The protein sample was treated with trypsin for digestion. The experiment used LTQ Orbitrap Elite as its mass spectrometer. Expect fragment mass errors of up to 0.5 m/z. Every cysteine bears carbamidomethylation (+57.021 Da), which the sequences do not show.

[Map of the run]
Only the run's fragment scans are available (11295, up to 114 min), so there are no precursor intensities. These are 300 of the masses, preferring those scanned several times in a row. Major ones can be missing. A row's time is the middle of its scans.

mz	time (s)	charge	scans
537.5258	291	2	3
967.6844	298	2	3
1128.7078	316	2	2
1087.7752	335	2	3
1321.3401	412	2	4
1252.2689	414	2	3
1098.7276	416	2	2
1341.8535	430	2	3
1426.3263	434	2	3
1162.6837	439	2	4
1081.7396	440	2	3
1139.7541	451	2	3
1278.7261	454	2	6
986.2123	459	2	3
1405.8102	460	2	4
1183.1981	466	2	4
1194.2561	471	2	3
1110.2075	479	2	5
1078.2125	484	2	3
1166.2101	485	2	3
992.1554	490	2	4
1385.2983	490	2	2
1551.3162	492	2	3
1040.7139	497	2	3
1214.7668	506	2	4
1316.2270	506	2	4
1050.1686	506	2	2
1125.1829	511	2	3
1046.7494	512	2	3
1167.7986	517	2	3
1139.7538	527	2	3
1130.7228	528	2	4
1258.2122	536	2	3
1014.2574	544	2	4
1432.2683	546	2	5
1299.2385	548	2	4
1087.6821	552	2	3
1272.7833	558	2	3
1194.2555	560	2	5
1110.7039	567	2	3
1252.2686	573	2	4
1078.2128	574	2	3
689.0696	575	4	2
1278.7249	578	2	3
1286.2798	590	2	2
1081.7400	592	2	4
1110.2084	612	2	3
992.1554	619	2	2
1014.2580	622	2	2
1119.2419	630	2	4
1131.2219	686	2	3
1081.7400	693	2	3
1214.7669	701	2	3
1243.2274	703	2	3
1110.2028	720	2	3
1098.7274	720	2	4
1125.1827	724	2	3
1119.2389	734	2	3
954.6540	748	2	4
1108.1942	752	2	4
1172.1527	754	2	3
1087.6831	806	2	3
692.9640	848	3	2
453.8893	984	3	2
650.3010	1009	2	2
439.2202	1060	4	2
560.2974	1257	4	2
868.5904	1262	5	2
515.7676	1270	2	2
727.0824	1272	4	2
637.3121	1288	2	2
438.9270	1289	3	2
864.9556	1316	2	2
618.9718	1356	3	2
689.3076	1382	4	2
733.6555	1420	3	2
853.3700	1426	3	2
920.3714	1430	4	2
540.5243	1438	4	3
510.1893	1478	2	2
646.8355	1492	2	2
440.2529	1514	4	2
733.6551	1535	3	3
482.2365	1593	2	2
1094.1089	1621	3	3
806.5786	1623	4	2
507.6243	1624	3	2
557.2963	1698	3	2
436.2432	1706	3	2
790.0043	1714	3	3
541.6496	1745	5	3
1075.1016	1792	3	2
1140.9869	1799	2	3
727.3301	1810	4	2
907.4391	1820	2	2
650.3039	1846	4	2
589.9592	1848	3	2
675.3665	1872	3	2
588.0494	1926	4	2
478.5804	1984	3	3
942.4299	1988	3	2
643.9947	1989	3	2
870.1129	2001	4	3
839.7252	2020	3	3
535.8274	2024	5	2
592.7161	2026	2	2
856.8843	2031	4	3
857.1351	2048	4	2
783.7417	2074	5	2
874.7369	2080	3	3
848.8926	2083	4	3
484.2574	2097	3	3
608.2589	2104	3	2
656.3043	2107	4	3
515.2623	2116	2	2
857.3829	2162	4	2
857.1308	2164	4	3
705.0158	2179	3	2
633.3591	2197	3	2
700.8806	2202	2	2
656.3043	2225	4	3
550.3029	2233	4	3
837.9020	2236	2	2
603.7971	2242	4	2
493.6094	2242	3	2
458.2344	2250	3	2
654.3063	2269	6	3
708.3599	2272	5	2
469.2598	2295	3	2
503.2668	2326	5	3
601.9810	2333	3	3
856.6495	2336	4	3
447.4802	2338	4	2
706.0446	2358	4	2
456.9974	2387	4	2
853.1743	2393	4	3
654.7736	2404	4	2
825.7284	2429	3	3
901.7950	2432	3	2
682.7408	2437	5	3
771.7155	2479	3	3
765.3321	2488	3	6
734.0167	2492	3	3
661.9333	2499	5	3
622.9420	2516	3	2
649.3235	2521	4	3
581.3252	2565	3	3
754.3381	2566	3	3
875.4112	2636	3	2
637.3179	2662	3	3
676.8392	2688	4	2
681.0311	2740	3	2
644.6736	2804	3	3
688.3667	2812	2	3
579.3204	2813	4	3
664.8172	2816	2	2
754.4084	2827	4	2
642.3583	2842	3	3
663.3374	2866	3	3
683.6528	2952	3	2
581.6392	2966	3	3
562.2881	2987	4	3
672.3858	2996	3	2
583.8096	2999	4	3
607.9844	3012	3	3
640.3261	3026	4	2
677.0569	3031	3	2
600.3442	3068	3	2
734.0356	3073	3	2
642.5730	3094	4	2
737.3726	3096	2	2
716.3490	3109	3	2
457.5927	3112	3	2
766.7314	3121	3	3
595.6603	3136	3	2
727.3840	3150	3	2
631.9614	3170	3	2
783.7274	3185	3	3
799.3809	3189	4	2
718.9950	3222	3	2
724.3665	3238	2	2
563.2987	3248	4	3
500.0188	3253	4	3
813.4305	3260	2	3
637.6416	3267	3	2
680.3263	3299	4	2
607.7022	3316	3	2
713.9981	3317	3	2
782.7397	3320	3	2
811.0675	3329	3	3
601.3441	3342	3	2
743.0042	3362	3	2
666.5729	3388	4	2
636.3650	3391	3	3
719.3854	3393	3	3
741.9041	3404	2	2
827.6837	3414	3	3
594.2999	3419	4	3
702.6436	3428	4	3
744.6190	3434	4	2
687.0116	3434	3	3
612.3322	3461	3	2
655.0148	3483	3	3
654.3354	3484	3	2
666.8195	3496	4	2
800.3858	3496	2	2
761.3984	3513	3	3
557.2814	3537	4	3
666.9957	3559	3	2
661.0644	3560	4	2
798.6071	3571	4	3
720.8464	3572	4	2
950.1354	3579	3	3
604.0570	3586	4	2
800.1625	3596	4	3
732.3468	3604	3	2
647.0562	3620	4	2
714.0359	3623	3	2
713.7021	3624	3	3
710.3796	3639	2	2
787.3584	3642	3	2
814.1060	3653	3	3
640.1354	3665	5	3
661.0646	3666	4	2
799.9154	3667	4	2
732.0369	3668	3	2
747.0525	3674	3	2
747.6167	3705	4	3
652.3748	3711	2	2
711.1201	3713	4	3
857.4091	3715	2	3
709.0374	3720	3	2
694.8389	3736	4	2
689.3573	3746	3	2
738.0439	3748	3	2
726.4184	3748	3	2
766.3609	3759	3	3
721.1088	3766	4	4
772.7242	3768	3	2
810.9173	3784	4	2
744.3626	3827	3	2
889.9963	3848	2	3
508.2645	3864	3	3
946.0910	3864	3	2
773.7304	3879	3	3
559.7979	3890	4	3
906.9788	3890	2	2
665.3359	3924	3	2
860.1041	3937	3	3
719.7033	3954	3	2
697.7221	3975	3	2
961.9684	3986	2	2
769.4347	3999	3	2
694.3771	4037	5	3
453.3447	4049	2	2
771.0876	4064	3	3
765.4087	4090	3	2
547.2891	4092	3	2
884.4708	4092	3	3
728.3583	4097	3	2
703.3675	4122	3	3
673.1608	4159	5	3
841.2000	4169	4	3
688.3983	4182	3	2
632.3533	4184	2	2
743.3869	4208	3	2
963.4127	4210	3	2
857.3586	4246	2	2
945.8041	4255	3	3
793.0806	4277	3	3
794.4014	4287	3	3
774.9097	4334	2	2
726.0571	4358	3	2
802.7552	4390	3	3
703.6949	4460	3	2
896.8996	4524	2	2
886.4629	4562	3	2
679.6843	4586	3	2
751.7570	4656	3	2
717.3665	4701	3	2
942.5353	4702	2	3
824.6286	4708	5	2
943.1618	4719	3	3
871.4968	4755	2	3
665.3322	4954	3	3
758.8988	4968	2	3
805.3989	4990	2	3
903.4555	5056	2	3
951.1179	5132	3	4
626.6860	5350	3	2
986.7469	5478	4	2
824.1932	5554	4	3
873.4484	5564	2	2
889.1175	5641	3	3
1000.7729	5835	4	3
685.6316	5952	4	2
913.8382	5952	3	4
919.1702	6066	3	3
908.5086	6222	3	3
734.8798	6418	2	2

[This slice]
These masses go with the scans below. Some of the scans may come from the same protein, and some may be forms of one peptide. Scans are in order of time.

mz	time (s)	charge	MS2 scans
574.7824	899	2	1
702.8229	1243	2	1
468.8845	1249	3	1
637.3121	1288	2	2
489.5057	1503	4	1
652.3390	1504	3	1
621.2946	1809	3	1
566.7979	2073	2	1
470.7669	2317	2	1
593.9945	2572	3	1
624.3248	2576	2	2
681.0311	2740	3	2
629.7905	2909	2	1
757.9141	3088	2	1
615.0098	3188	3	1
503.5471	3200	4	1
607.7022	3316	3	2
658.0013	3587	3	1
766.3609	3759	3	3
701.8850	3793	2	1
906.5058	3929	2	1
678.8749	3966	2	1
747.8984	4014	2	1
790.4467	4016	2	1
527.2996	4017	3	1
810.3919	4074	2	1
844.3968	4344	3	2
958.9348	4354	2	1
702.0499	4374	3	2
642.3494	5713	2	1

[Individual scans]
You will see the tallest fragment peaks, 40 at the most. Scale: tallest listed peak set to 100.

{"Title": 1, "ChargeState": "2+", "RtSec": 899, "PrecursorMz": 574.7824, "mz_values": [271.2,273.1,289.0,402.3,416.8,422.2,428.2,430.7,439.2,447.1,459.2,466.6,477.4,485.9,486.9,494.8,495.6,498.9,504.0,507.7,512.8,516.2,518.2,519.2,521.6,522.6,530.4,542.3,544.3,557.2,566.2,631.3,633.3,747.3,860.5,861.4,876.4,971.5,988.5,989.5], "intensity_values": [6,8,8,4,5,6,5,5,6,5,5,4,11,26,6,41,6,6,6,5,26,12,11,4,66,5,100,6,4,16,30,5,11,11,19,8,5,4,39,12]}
What each peak is: [(289.0, "y3"), (402.3, "y4"), (516.2, "y5"), (631.3, "y6"), (876.4, "y9"), (273.1, "b3"), (447.1, "b5"), (518.2, "b6"), (633.3, "b7"), (747.3, "b8"), (860.5, "b9"), (988.5, "b10"), (494.8, "b10++"), (530.4, "b11++"), (271.2, "y3-H2O"), (971.5, "b10-NH3"), (519.2, "b6 isotope"), (861.4, "b9 isotope"), (989.5, "b10 isotope")]
Match: SGKSSADNLQAA
Estimated confidence: 99%
Other contenders: none close

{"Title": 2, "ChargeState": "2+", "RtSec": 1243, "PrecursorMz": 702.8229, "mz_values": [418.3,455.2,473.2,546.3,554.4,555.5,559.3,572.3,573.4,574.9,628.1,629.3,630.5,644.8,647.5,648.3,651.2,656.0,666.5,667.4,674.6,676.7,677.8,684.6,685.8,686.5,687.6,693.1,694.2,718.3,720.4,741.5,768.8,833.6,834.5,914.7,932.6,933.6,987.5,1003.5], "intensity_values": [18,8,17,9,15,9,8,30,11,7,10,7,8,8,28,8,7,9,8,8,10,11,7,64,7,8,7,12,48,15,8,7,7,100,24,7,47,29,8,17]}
What each peak is: [(418.3, "y4"), (546.3, "y5"), (647.5, "y6"), (718.3, "y7"), (833.6, "y8"), (932.6, "y9"), (1003.5, "y10"), (559.3, "y11++"), (473.2, "b5"), (572.3, "b6"), (987.5, "b10"), (629.3, "y6-H2O"), (914.7, "y9-H2O"), (455.2, "b5-H2O"), (554.4, "b6-H2O"), (741.5, "b8-NH3"), (694.2, "parent-H2O++"), (573.4, "b6 isotope"), (648.3, "y6 isotope"), (834.5, "y8 isotope"), (933.6, "y9 isotope")]
Match: DTANAVDATQDAGR
Estimated confidence: 99%
Other contenders: none close

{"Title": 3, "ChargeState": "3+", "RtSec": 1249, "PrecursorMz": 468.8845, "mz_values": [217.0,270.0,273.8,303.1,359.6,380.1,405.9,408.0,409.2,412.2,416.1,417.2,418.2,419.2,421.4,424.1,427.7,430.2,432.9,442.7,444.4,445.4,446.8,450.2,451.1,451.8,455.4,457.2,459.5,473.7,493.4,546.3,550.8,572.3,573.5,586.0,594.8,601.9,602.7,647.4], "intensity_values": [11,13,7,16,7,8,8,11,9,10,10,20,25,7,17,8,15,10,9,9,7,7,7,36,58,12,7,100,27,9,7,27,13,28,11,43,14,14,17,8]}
Same neutral mass as scan 2, at another charge and at about the same time. Recurring here: scan 2's b6, y4, y5 and y6.
What each peak is: [(303.1, "y3"), (418.2, "y4"), (546.3, "y5"), (273.8, "y5++"), (647.4, "y6"), (359.6, "y7++"), (417.2, "y8++"), (594.8, "y12++"), (572.3, "b6"), (430.2, "b9++"), (493.4, "y10-H2O++"), (586.0, "y12-H2O++"), (419.2, "y4 isotope")]
Match: DTANAVDATQDAGR
Estimated confidence: 99%
Other contenders: none close

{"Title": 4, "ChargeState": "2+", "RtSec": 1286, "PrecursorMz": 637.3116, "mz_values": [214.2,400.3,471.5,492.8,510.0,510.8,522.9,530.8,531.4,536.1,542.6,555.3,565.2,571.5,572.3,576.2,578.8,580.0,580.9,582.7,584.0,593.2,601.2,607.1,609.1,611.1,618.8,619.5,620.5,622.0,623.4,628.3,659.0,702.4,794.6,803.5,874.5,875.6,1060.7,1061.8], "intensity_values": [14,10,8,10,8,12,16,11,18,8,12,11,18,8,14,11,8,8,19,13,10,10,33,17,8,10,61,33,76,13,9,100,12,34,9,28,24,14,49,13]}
What each peak is: [(531.4, "y4"), (702.4, "y6"), (803.5, "y7"), (874.5, "y8"), (1060.7, "y10"), (530.8, "y10++"), (214.2, "b2"), (471.5, "b5"), (572.3, "b6"), (571.5, "y11-H2O++"), (555.3, "b6-NH3"), (400.3, "b4 or y3-NH3"), (628.3, "parent-H2O++"), (875.6, "y8 isotope"), (1061.8, "y10 isotope")]
Match: NVGEATGNNELR
Estimated confidence: 99%
Other contenders: none close

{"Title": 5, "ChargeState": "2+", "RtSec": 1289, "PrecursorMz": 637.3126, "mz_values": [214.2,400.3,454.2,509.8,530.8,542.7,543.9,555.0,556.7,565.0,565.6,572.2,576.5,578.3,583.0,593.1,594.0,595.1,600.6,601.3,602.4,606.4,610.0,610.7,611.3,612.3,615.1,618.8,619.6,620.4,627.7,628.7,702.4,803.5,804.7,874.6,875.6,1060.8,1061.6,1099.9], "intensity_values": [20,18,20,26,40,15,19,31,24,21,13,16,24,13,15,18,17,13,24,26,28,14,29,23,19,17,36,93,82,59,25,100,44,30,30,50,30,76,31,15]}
Same precursor as scan 4 and at about the same time. The peaks in common include scan 4's b2, b6, y6, y7, y8, y10 and y10++.
What each peak is: [(702.4, "y6"), (803.5, "y7"), (874.6, "y8"), (1060.8, "y10"), (530.8, "y10++"), (214.2, "b2"), (572.2, "b6"), (454.2, "b5-NH3"), (611.3, "b7-H2O"), (400.3, "b4 or y3-NH3"), (628.7, "parent-H2O++"), (875.6, "y8 isotope"), (1061.6, "y10 isotope")]
Match: NVGEATGNNELR
Estimated confidence: 99%
Other contenders: none close

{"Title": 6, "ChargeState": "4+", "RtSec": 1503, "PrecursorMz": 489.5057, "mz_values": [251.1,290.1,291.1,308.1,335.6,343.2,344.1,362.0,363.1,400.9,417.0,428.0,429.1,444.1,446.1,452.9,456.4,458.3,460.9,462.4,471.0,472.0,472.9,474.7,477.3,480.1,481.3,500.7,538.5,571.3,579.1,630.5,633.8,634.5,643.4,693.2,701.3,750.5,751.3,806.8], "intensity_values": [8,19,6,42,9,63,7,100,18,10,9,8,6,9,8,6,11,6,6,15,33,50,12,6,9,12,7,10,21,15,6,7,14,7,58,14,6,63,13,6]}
What each peak is: [(343.2, "y3"), (456.4, "y4"), (571.3, "y5"), (335.6, "y6++"), (643.4, "b13++"), (693.2, "b14++"), (462.4, "b14+++"), (750.5, "b15++"), (500.7, "b15+++"), (806.8, "b16++"), (538.5, "b16+++"), (634.5, "b13-H2O++")]
Match: EASKGRNPSTGAEVDIPAR
Estimated confidence: 90%
Other contenders: none close

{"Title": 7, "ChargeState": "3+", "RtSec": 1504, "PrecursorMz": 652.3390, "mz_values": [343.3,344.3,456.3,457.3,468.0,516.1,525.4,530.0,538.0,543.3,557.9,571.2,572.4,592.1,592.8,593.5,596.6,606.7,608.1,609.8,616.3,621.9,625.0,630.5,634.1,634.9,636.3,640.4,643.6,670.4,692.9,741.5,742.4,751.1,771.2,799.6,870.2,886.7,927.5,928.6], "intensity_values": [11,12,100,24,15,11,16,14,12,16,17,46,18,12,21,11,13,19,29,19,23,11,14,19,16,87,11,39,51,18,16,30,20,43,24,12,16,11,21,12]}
The same neutral mass as scan 6, at another charge and at about the same time. Recurring here: scan 6's b13++, b14++, y3, y4 and y5.
What each peak is: [(343.3, "y3"), (456.3, "y4"), (571.2, "y5"), (670.4, "y6"), (799.6, "y7"), (606.7, "y12++"), (543.3, "b11++"), (643.6, "b13++"), (692.9, "b14++"), (927.5, "y9 or b9"), (457.3, "y4 isotope"), (572.4, "y5 isotope")]
Match: EASKGRNPSTGAEVDIPAR
Estimated confidence: 99%
Other contenders: none close

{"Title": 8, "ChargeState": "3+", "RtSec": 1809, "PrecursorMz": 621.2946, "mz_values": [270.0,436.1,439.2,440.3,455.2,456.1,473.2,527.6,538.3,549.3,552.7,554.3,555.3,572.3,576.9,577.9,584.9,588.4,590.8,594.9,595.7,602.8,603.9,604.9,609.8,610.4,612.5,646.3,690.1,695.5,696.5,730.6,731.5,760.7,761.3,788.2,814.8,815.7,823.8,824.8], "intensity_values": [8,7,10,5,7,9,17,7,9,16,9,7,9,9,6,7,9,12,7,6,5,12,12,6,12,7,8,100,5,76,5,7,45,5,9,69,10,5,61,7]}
Compared with scan 3, the neutral mass is about 457.23 Da heavier. The peaks in common include scan 3's b6. Moved by the same mass, divided by the ion's charge: that scan's y7++ to 588.4 (y11++ here), y12++ to 823.8 (y16++ here).
What each peak is: [(552.7, "y10++"), (588.4, "y11++"), (695.5, "y13++"), (788.2, "y15++"), (823.8, "y16++"), (549.3, "y16+++"), (473.2, "b5"), (572.3, "b6"), (270.0, "b3-H2O"), (455.2, "b5-H2O"), (456.1, "b5-NH3"), (554.3, "b6-H2O"), (555.3, "b6-NH3")]
Match: DTANAVDATQDAGRSVDR
Estimated confidence: 90%
Other contenders: none close

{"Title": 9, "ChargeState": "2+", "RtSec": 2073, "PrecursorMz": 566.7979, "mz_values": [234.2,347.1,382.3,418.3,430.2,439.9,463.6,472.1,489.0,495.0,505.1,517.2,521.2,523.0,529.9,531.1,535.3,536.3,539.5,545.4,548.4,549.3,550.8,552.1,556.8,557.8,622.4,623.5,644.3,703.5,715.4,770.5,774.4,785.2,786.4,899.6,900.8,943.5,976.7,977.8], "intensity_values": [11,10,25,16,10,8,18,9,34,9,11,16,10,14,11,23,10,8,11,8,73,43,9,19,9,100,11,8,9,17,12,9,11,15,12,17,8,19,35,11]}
What each peak is: [(234.2, "y2"), (418.3, "y4"), (703.5, "y7"), (774.4, "y8"), (976.7, "y10"), (489.0, "y10++"), (430.2, "b5"), (545.4, "b6"), (644.3, "b7"), (715.4, "b8"), (899.6, "b10"), (557.8, "parent-H2O++"), (900.8, "b10 isotope"), (977.8, "y10 isotope")]
Match: GVSDADVAAISK
Estimated confidence: 99%
Other contenders: none close

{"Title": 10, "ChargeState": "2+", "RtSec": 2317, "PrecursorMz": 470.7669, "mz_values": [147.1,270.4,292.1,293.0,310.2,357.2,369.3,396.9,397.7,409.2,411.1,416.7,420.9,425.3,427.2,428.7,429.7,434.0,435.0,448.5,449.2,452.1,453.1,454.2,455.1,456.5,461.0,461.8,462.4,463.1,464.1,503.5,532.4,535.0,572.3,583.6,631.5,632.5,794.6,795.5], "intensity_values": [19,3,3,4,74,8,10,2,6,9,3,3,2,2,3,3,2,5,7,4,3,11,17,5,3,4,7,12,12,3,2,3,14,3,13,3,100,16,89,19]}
What each peak is: [(147.1, "y1"), (310.2, "y2"), (409.2, "y3"), (572.3, "y4"), (369.3, "b3"), (532.4, "b4"), (631.5, "b5"), (794.6, "b6"), (292.1, "y2-H2O"), (461.8, "parent-H2O++"), (632.5, "b5 isotope"), (795.5, "b6 isotope")]
Match: RIVYVYQ
Estimated confidence: 99%
Other contenders: none close

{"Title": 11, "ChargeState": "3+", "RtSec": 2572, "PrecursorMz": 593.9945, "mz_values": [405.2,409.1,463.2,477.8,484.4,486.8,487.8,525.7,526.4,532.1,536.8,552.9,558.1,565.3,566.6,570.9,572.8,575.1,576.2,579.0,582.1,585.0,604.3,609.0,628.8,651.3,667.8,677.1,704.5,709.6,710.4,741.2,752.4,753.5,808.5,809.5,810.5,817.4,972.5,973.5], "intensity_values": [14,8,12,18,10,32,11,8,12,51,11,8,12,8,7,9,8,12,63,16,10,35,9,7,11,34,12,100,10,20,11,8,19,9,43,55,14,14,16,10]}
What each peak is: [(409.1, "y3"), (651.3, "y6"), (752.4, "y7"), (809.5, "y8"), (972.5, "y9"), (677.1, "y13++"), (741.2, "y14++"), (532.1, "y15+++"), (709.6, "b7"), (808.5, "b8"), (565.3, "b11++"), (817.4, "b16++"), (585.0, "b12-H2O++"), (405.2, "y8++ or b8++"), (710.4, "b7 isotope"), (753.5, "y7 isotope"), (810.5, "y8 isotope"), (973.5, "y9 isotope")]
Match: ADIKPALVYGTGGKFDK
Estimated confidence: 99%
Other contenders: none close

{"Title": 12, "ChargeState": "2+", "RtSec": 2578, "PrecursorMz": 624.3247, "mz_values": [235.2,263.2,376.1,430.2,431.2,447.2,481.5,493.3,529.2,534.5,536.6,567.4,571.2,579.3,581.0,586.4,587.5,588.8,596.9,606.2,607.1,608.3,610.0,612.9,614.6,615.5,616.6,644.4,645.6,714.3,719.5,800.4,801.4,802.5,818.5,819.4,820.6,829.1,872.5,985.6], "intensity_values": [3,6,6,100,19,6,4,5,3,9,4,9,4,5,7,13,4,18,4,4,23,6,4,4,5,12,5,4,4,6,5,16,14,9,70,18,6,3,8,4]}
What each peak is: [(430.2, "y4"), (529.2, "y5"), (586.4, "y6"), (714.3, "y7"), (872.5, "y9"), (985.6, "y10"), (493.3, "y10++"), (263.2, "b2"), (376.1, "b3"), (447.2, "b4"), (534.5, "b5"), (719.5, "b7"), (818.5, "b8"), (644.4, "b6-H2O"), (800.4, "b8-H2O"), (235.2, "a2"), (615.5, "parent-H2O++"), (431.2, "y4 isotope"), (587.5, "y6 isotope"), (819.4, "b8 isotope")]
Match: DFLASQGVPASR
Estimated confidence: 99%
Other contenders: none close

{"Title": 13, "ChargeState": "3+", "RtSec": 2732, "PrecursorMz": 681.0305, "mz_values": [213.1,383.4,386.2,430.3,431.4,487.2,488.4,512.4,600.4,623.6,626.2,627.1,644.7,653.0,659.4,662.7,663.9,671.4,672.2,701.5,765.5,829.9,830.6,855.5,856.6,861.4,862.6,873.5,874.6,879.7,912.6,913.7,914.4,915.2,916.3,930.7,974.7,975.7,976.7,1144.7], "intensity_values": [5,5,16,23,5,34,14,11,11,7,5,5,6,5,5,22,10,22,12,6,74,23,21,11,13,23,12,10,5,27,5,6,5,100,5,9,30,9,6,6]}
What each peak is: [(765.5, "y16++"), (829.9, "y17++"), (915.2, "y19++"), (213.1, "b2"), (383.4, "b4"), (512.4, "b5"), (659.4, "b14-H2O++"), (879.7, "b19++ or y18++")]
Match: VIAVEPADSPVLSGGNPGPHK
Estimated confidence: 90%
Other contenders: none close

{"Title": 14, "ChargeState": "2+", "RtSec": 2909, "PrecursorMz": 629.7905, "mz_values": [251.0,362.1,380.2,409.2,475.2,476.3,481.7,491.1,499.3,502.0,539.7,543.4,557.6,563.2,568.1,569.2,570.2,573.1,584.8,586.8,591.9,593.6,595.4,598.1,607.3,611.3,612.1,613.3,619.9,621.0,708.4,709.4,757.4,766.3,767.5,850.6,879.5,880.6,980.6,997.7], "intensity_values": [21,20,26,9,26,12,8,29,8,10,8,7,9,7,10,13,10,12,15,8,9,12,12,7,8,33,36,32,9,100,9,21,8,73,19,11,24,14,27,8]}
What each peak is: [(409.2, "y3"), (595.4, "y5"), (709.4, "y6"), (766.3, "y7"), (879.5, "y8"), (980.6, "y9"), (491.1, "y9++"), (380.2, "b3"), (362.1, "b3-H2O"), (475.2, "b4-H2O"), (251.0, "a2"), (621.0, "parent-H2O++"), (767.5, "y7 isotope"), (880.6, "y8 isotope")]
Match: DYTLGNDAFSR
Estimated confidence: 99%
Other contenders: none close

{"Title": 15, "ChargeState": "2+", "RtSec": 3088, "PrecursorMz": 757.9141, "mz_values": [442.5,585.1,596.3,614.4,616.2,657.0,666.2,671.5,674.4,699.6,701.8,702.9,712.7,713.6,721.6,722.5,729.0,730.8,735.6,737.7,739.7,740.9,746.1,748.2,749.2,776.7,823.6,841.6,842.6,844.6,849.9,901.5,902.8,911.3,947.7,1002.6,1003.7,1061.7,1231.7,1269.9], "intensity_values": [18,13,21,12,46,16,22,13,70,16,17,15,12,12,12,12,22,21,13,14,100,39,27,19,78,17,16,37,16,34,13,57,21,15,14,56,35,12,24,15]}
What each peak is: [(674.4, "y6"), (844.6, "y8"), (901.5, "y9"), (1002.6, "y10"), (1231.7, "y13"), (616.2, "y13++"), (722.5, "y15++"), (614.4, "b7"), (671.5, "b8"), (841.6, "b10"), (657.0, "y14-H2O++"), (713.6, "y15-H2O++"), (596.3, "b7-H2O"), (823.6, "b10-H2O"), (442.5, "b5 or y9-H2O++"), (749.2, "parent-H2O++"), (842.6, "b10 isotope"), (1003.7, "y10 isotope")]
Match: ALVTGATGGIGEEIAR
Estimated confidence: 99%
Other contenders: none close

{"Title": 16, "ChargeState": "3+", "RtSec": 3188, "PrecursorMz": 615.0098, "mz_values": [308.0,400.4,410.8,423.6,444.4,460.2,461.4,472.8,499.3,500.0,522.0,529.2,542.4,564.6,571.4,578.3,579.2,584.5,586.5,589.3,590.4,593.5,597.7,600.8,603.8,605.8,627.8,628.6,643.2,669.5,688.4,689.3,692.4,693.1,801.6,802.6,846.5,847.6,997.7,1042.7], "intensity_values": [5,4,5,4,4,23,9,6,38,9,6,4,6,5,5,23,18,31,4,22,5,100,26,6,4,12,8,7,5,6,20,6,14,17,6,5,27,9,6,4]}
What each peak is: [(460.2, "y4"), (589.3, "y5"), (688.4, "y6"), (801.6, "y7"), (997.7, "y9"), (499.3, "y9++"), (846.5, "b7"), (1042.7, "b9"), (578.3, "b10++"), (627.8, "b11++"), (692.4, "b12++"), (571.4, "y5-H2O"), (597.7, "y11-H2O++ or y11-NH3++"), (590.4, "y5 isotope"), (689.3, "y6 isotope"), (847.6, "b7 isotope")]
Match: YVRVNDVPVLVEPSTR
Estimated confidence: 90%
Other contenders: none close

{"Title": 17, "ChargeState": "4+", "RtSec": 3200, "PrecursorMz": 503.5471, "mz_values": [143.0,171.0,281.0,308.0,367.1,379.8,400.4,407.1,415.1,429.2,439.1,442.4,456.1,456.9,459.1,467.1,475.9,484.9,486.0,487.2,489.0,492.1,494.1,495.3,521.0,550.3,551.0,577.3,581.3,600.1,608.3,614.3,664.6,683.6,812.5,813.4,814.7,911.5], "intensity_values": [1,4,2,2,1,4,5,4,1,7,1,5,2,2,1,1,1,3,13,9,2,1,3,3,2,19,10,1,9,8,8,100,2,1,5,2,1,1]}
What each peak is: [(379.8, "y7++"), (429.2, "y8++"), (486.0, "y9++"), (550.3, "y10++"), (600.1, "y11++"), (400.4, "y11+++"), (664.6, "y12++"), (581.3, "y16+++"), (614.3, "y17+++"), (171.0, "b2"), (812.5, "b8"), (911.5, "b9"), (521.0, "b10++"), (608.3, "y17-H2O+++"), (813.4, "b8 isotope")]
Match: GIVKVGEEVEIVGIRPTSK picked at isotope +1
Estimated confidence: 90%
Other contenders: none close

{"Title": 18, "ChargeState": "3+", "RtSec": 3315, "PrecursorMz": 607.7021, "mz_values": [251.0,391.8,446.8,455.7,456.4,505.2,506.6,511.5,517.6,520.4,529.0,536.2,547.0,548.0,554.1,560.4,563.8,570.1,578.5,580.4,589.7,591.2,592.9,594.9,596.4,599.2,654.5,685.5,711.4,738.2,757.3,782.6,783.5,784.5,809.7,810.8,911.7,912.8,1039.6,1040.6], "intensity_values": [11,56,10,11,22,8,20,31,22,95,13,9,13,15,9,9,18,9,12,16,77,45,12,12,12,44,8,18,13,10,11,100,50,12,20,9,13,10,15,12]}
What each peak is: [(685.5, "y7"), (570.1, "y17+++"), (711.4, "b7"), (911.7, "b9"), (809.7, "b16++"), (547.0, "y11-H2O++"), (391.8, "b8++ or y8++"), (511.5, "b5 or b10-H2O++"), (520.4, "y10++ or b10++"), (782.6, "y8 or b8"), (1039.6, "y10 or b10")]
Match: LLKGVAEAEQPGLVIVGK
Estimated confidence: 90%
Other contenders: none close

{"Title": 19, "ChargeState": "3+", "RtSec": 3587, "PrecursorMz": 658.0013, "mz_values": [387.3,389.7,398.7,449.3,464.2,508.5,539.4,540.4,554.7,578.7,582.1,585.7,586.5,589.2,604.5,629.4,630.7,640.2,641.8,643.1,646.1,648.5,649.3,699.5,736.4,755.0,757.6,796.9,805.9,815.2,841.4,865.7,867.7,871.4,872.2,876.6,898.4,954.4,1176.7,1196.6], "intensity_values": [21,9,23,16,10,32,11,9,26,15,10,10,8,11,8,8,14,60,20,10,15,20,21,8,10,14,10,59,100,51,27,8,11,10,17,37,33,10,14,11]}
What each peak is: [(699.5, "y5"), (398.7, "y6++"), (449.3, "y7++"), (554.7, "y9++"), (755.0, "y13++"), (805.9, "y14++"), (841.4, "y15++"), (876.6, "y16++"), (464.2, "b5"), (1176.7, "b12"), (589.2, "b12++")]
Match: GYAATDASKPLTPFTFER
Estimated confidence: 90%
Other contenders: none close

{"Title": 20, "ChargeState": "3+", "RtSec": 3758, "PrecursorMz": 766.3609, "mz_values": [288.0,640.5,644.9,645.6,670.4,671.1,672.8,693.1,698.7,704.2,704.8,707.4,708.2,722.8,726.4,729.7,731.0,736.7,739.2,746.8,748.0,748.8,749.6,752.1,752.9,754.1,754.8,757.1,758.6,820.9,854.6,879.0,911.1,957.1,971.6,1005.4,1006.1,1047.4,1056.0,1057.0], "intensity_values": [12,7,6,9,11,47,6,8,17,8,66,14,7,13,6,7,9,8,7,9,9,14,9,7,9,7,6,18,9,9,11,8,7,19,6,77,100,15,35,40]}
What each peak is: [(707.4, "y6"), (854.6, "y7"), (739.2, "y12++"), (957.1, "y16++"), (1005.4, "y17++"), (671.1, "y17+++"), (1056.0, "y18++"), (288.0, "b3"), (722.8, "b13++"), (729.7, "y12-H2O++"), (708.2, "y6 isotope")]
Match: SVTPSADYKYDTDFGNEFLK
Estimated confidence: 90%
Other contenders: none close

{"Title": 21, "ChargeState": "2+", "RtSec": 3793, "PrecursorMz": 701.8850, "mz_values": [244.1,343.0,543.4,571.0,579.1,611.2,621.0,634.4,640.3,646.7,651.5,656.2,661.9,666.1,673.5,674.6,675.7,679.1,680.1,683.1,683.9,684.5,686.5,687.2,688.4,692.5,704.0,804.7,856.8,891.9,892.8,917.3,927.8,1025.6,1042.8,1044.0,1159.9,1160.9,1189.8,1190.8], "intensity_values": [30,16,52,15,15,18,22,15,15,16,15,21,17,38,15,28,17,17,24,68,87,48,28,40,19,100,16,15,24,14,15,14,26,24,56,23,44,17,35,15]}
What each peak is: [(543.4, "y5"), (856.8, "y8"), (927.8, "y9"), (1042.8, "y10"), (1189.8, "y11"), (1159.9, "b11"), (692.5, "parent-H2O++"), (1044.0, "y10 isotope"), (1160.9, "b11 isotope"), (1190.8, "y11 isotope")]
Match: VNFDAAELTVVPK
Estimated confidence: 99%
Other contenders: none close

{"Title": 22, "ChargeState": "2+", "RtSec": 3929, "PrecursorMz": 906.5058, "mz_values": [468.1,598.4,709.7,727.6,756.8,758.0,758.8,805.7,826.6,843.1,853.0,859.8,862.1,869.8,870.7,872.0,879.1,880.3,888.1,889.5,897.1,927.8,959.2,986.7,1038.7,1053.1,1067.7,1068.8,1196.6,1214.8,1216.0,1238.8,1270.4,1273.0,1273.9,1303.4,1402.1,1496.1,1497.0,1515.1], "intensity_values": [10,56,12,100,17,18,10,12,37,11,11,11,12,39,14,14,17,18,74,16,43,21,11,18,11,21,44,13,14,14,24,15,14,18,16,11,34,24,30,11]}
What each peak is: [(598.4, "y6"), (727.6, "y7"), (826.6, "y8"), (927.8, "y9"), (1273.0, "y12"), (1402.1, "y13"), (1515.1, "y14"), (758.0, "y14++"), (756.8, "b7"), (986.7, "b9"), (1214.8, "b11"), (1496.1, "b14"), (709.7, "y7-H2O"), (1067.7, "b10-H2O"), (897.1, "parent-H2O++"), (1068.8, "b10-H2O isotope"), (1273.9, "y12 isotope")]
Match: AILIETDETVEPLAVAK
Estimated confidence: 99%
Other contenders: none close

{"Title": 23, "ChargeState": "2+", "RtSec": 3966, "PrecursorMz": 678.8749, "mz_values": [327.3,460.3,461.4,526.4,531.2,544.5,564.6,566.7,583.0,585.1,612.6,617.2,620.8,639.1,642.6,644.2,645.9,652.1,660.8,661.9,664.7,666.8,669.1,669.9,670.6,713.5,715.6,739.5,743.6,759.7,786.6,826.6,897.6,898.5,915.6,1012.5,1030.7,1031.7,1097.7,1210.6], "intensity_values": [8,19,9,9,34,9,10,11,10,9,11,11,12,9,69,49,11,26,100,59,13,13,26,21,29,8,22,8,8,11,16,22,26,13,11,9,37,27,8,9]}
What each peak is: [(460.3, "y4"), (715.6, "y7"), (786.6, "y8"), (915.6, "y9"), (1030.7, "y10"), (327.3, "b4"), (713.5, "b8"), (826.6, "b9"), (897.6, "b10"), (1097.7, "b12"), (1210.6, "b13"), (1031.7, "y10 isotope")]
Match: GGLVDEAALAEAIK
Estimated confidence: 99%
Other contenders: none close

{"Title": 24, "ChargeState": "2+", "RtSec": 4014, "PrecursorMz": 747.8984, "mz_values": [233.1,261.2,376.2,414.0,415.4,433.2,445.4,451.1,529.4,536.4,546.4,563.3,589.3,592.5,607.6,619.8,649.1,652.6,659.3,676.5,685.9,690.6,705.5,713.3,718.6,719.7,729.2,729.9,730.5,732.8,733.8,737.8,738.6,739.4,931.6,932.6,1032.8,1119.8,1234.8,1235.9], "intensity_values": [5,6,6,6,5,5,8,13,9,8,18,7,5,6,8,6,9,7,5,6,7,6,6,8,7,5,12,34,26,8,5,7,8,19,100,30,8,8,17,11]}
What each peak is: [(592.5, "y5"), (705.5, "y6"), (931.6, "y8"), (1032.8, "y9"), (1119.8, "y10"), (1234.8, "y11"), (261.2, "b2"), (376.2, "b3"), (546.4, "b5-H2O"), (233.1, "a2"), (536.4, "a5"), (445.4, "y4 or b4-H2O"), (932.6, "y8 isotope"), (1235.9, "y11 isotope")]
Match: FIDSTPELFAQVK
Estimated confidence: 99%
Other contenders: none close

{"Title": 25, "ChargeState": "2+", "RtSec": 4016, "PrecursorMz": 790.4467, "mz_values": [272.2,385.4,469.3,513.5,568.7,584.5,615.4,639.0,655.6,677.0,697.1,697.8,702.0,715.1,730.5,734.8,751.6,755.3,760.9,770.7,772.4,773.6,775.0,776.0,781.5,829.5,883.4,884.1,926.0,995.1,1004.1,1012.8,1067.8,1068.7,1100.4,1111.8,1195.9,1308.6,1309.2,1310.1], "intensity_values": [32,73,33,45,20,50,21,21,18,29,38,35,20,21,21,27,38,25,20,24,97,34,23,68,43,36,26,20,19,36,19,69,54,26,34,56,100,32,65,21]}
What each peak is: [(272.2, "y2"), (385.4, "y3"), (513.5, "y4"), (584.5, "y5"), (655.6, "y6"), (770.7, "y7"), (883.4, "y8"), (1012.8, "y9"), (1111.8, "y10"), (677.0, "y12++"), (469.3, "b4"), (568.7, "b5"), (697.8, "b6"), (1067.8, "b10"), (1195.9, "b11"), (781.5, "parent-H2O++"), (1068.7, "b10 isotope")]
Match: NIQIVELDAAQLPR
Estimated confidence: 99%
Other contenders: none close

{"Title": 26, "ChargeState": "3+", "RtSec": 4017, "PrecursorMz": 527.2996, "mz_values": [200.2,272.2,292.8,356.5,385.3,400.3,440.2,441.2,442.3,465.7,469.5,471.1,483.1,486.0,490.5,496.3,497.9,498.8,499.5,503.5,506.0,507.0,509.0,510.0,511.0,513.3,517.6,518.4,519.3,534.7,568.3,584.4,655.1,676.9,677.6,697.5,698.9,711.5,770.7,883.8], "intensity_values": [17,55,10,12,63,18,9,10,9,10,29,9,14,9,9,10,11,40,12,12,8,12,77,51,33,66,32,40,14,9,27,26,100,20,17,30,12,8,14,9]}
The same neutral mass as scan 25, at another charge and at about the same time. The peaks in common include scan 25's b5, b6, y2, y3, y4, y5, y7 and y12++.
What each peak is: [(272.2, "y2"), (385.3, "y3"), (513.3, "y4"), (584.4, "y5"), (292.8, "y5++"), (770.7, "y7"), (507.0, "y9++"), (676.9, "y12++"), (568.3, "b5"), (697.5, "b6"), (498.8, "b9++"), (534.7, "b10++"), (655.1, "b12++"), (496.3, "y4-NH3"), (200.2, "a2")]
Match: NIQIVELDAAQLPR
Estimated confidence: 99%
Other contenders: none close

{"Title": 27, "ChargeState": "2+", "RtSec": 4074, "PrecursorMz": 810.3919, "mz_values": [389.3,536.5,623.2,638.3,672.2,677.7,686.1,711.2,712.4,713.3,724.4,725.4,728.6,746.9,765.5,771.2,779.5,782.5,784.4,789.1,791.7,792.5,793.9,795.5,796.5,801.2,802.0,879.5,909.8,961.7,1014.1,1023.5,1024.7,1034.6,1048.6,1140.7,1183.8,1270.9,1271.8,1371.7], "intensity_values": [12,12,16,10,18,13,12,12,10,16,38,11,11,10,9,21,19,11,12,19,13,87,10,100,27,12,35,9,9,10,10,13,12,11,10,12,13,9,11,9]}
What each peak is: [(389.3, "y3"), (724.4, "y6"), (795.5, "y7"), (1023.5, "y9"), (1371.7, "y12"), (801.2, "parent-H2O++"), (725.4, "y6 isotope"), (796.5, "y7 isotope")]
Match: FTTSCDIATSFLTR
Estimated confidence: 99%
Other contenders: none close

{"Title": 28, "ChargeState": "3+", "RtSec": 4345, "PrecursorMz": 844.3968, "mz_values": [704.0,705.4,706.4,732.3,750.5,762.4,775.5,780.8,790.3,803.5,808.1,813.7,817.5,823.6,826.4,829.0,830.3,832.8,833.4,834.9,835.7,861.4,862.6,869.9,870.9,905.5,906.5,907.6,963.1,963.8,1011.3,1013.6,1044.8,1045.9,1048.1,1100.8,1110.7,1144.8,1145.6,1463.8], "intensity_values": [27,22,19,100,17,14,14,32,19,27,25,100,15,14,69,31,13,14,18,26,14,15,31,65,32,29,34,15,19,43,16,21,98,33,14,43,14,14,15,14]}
What each peak is: [(803.5, "y8"), (813.7, "y16++"), (869.9, "y17++"), (905.5, "y18++"), (963.1, "y19++"), (1044.8, "y20++"), (1144.8, "y22++"), (906.5, "b8"), (775.5, "b7-H2O"), (732.3, "y7 or y15++"), (907.6, "b8 isotope")]
Match: WGSLYDALYGTDAISDADGAEKGR
Estimated confidence: 90%
Other contenders: none close

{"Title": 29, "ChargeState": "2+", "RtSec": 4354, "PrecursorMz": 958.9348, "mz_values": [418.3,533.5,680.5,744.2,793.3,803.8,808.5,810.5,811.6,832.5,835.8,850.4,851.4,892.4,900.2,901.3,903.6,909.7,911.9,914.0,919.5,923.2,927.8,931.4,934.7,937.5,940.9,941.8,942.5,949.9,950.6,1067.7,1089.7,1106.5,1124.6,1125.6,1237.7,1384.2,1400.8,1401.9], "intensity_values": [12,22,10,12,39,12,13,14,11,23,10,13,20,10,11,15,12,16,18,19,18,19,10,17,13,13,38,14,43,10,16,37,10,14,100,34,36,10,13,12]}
What each peak is: [(418.3, "y3"), (533.5, "y4"), (810.5, "y6"), (909.7, "y7"), (1067.7, "y9"), (1124.6, "y10"), (1237.7, "y11"), (1400.8, "y12"), (808.5, "y15++"), (680.5, "b6"), (793.3, "b7"), (850.4, "b8"), (832.5, "b8-H2O"), (1089.7, "b11-H2O"), (949.9, "parent-H2O++"), (1125.6, "y10 isotope"), (1401.9, "y12 isotope")]
Match: DWSGAYLGGTVNYDWGR
Estimated confidence: 99%
Other contenders: none close

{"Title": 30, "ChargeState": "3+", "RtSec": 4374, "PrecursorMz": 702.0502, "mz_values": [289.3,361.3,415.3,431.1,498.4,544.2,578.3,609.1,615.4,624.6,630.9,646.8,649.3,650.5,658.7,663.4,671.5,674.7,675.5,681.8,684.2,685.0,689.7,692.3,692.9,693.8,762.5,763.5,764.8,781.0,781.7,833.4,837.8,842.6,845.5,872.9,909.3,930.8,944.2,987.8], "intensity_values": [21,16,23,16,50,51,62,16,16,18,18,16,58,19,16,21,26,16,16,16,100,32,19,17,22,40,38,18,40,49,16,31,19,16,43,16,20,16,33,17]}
What each peak is: [(431.1, "y5"), (578.3, "y6"), (649.3, "y7"), (762.5, "y8"), (833.4, "y9"), (681.8, "y15++"), (781.0, "y17++"), (845.5, "y18++"), (415.3, "b4"), (544.2, "b5"), (872.9, "b18++"), (944.2, "b20++"), (650.5, "y7 isotope"), (763.5, "y8 isotope")]
Match: TTLVEPTSGNTGIALAFAAAAK
Estimated confidence: 90%
Other contenders: none close

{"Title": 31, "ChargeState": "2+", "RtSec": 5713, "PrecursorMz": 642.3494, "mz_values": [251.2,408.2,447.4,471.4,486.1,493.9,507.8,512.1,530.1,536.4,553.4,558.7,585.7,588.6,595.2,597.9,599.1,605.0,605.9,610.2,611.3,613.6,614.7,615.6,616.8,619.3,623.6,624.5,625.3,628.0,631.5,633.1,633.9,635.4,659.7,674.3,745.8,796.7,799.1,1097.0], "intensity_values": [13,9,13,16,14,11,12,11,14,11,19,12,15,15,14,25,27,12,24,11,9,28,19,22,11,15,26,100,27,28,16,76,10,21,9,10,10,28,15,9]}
What each peak is: [(635.4, "y6"), (536.4, "b5"), (447.4, "b4-H2O"), (633.1, "parent-H2O++")]
Match: YLSTALFEGLGL
Estimated confidence: 55%
Other contenders: none close

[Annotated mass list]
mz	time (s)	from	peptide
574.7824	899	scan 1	SGKSSADNLQAA
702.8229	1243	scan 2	DTANAVDATQDAGR
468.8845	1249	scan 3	DTANAVDATQDAGR
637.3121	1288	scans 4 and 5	NVGEATGNNELR
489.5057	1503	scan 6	EASKGRNPSTGAEVDIPAR
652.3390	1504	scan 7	EASKGRNPSTGAEVDIPAR
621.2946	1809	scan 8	DTANAVDATQDAGRSVDR
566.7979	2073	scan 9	GVSDADVAAISK
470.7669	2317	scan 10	RIVYVYQ
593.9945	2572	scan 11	ADIKPALVYGTGGKFDK
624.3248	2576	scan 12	DFLASQGVPASR
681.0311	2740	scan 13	VIAVEPADSPVLSGGNPGPHK
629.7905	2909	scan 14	DYTLGNDAFSR
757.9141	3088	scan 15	ALVTGATGGIGEEIAR
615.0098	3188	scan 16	YVRVNDVPVLVEPSTR
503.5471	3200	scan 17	GIVKVGEEVEIVGIRPTSK picked at isotope +1
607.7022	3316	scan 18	LLKGVAEAEQPGLVIVGK
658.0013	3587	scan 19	GYAATDASKPLTPFTFER
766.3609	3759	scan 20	SVTPSADYKYDTDFGNEFLK
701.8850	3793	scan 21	VNFDAAELTVVPK
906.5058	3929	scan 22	AILIETDETVEPLAVAK
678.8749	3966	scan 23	GGLVDEAALAEAIK
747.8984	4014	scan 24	FIDSTPELFAQVK
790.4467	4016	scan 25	NIQIVELDAAQLPR
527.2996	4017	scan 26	NIQIVELDAAQLPR
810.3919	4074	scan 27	FTTSCDIATSFLTR
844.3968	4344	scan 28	WGSLYDALYGTDAISDADGAEKGR
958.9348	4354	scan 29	DWSGAYLGGTVNYDWGR
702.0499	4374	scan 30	TTLVEPTSGNTGIALAFAAAAK
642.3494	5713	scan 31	YLSTALFEGLGL (uncertain)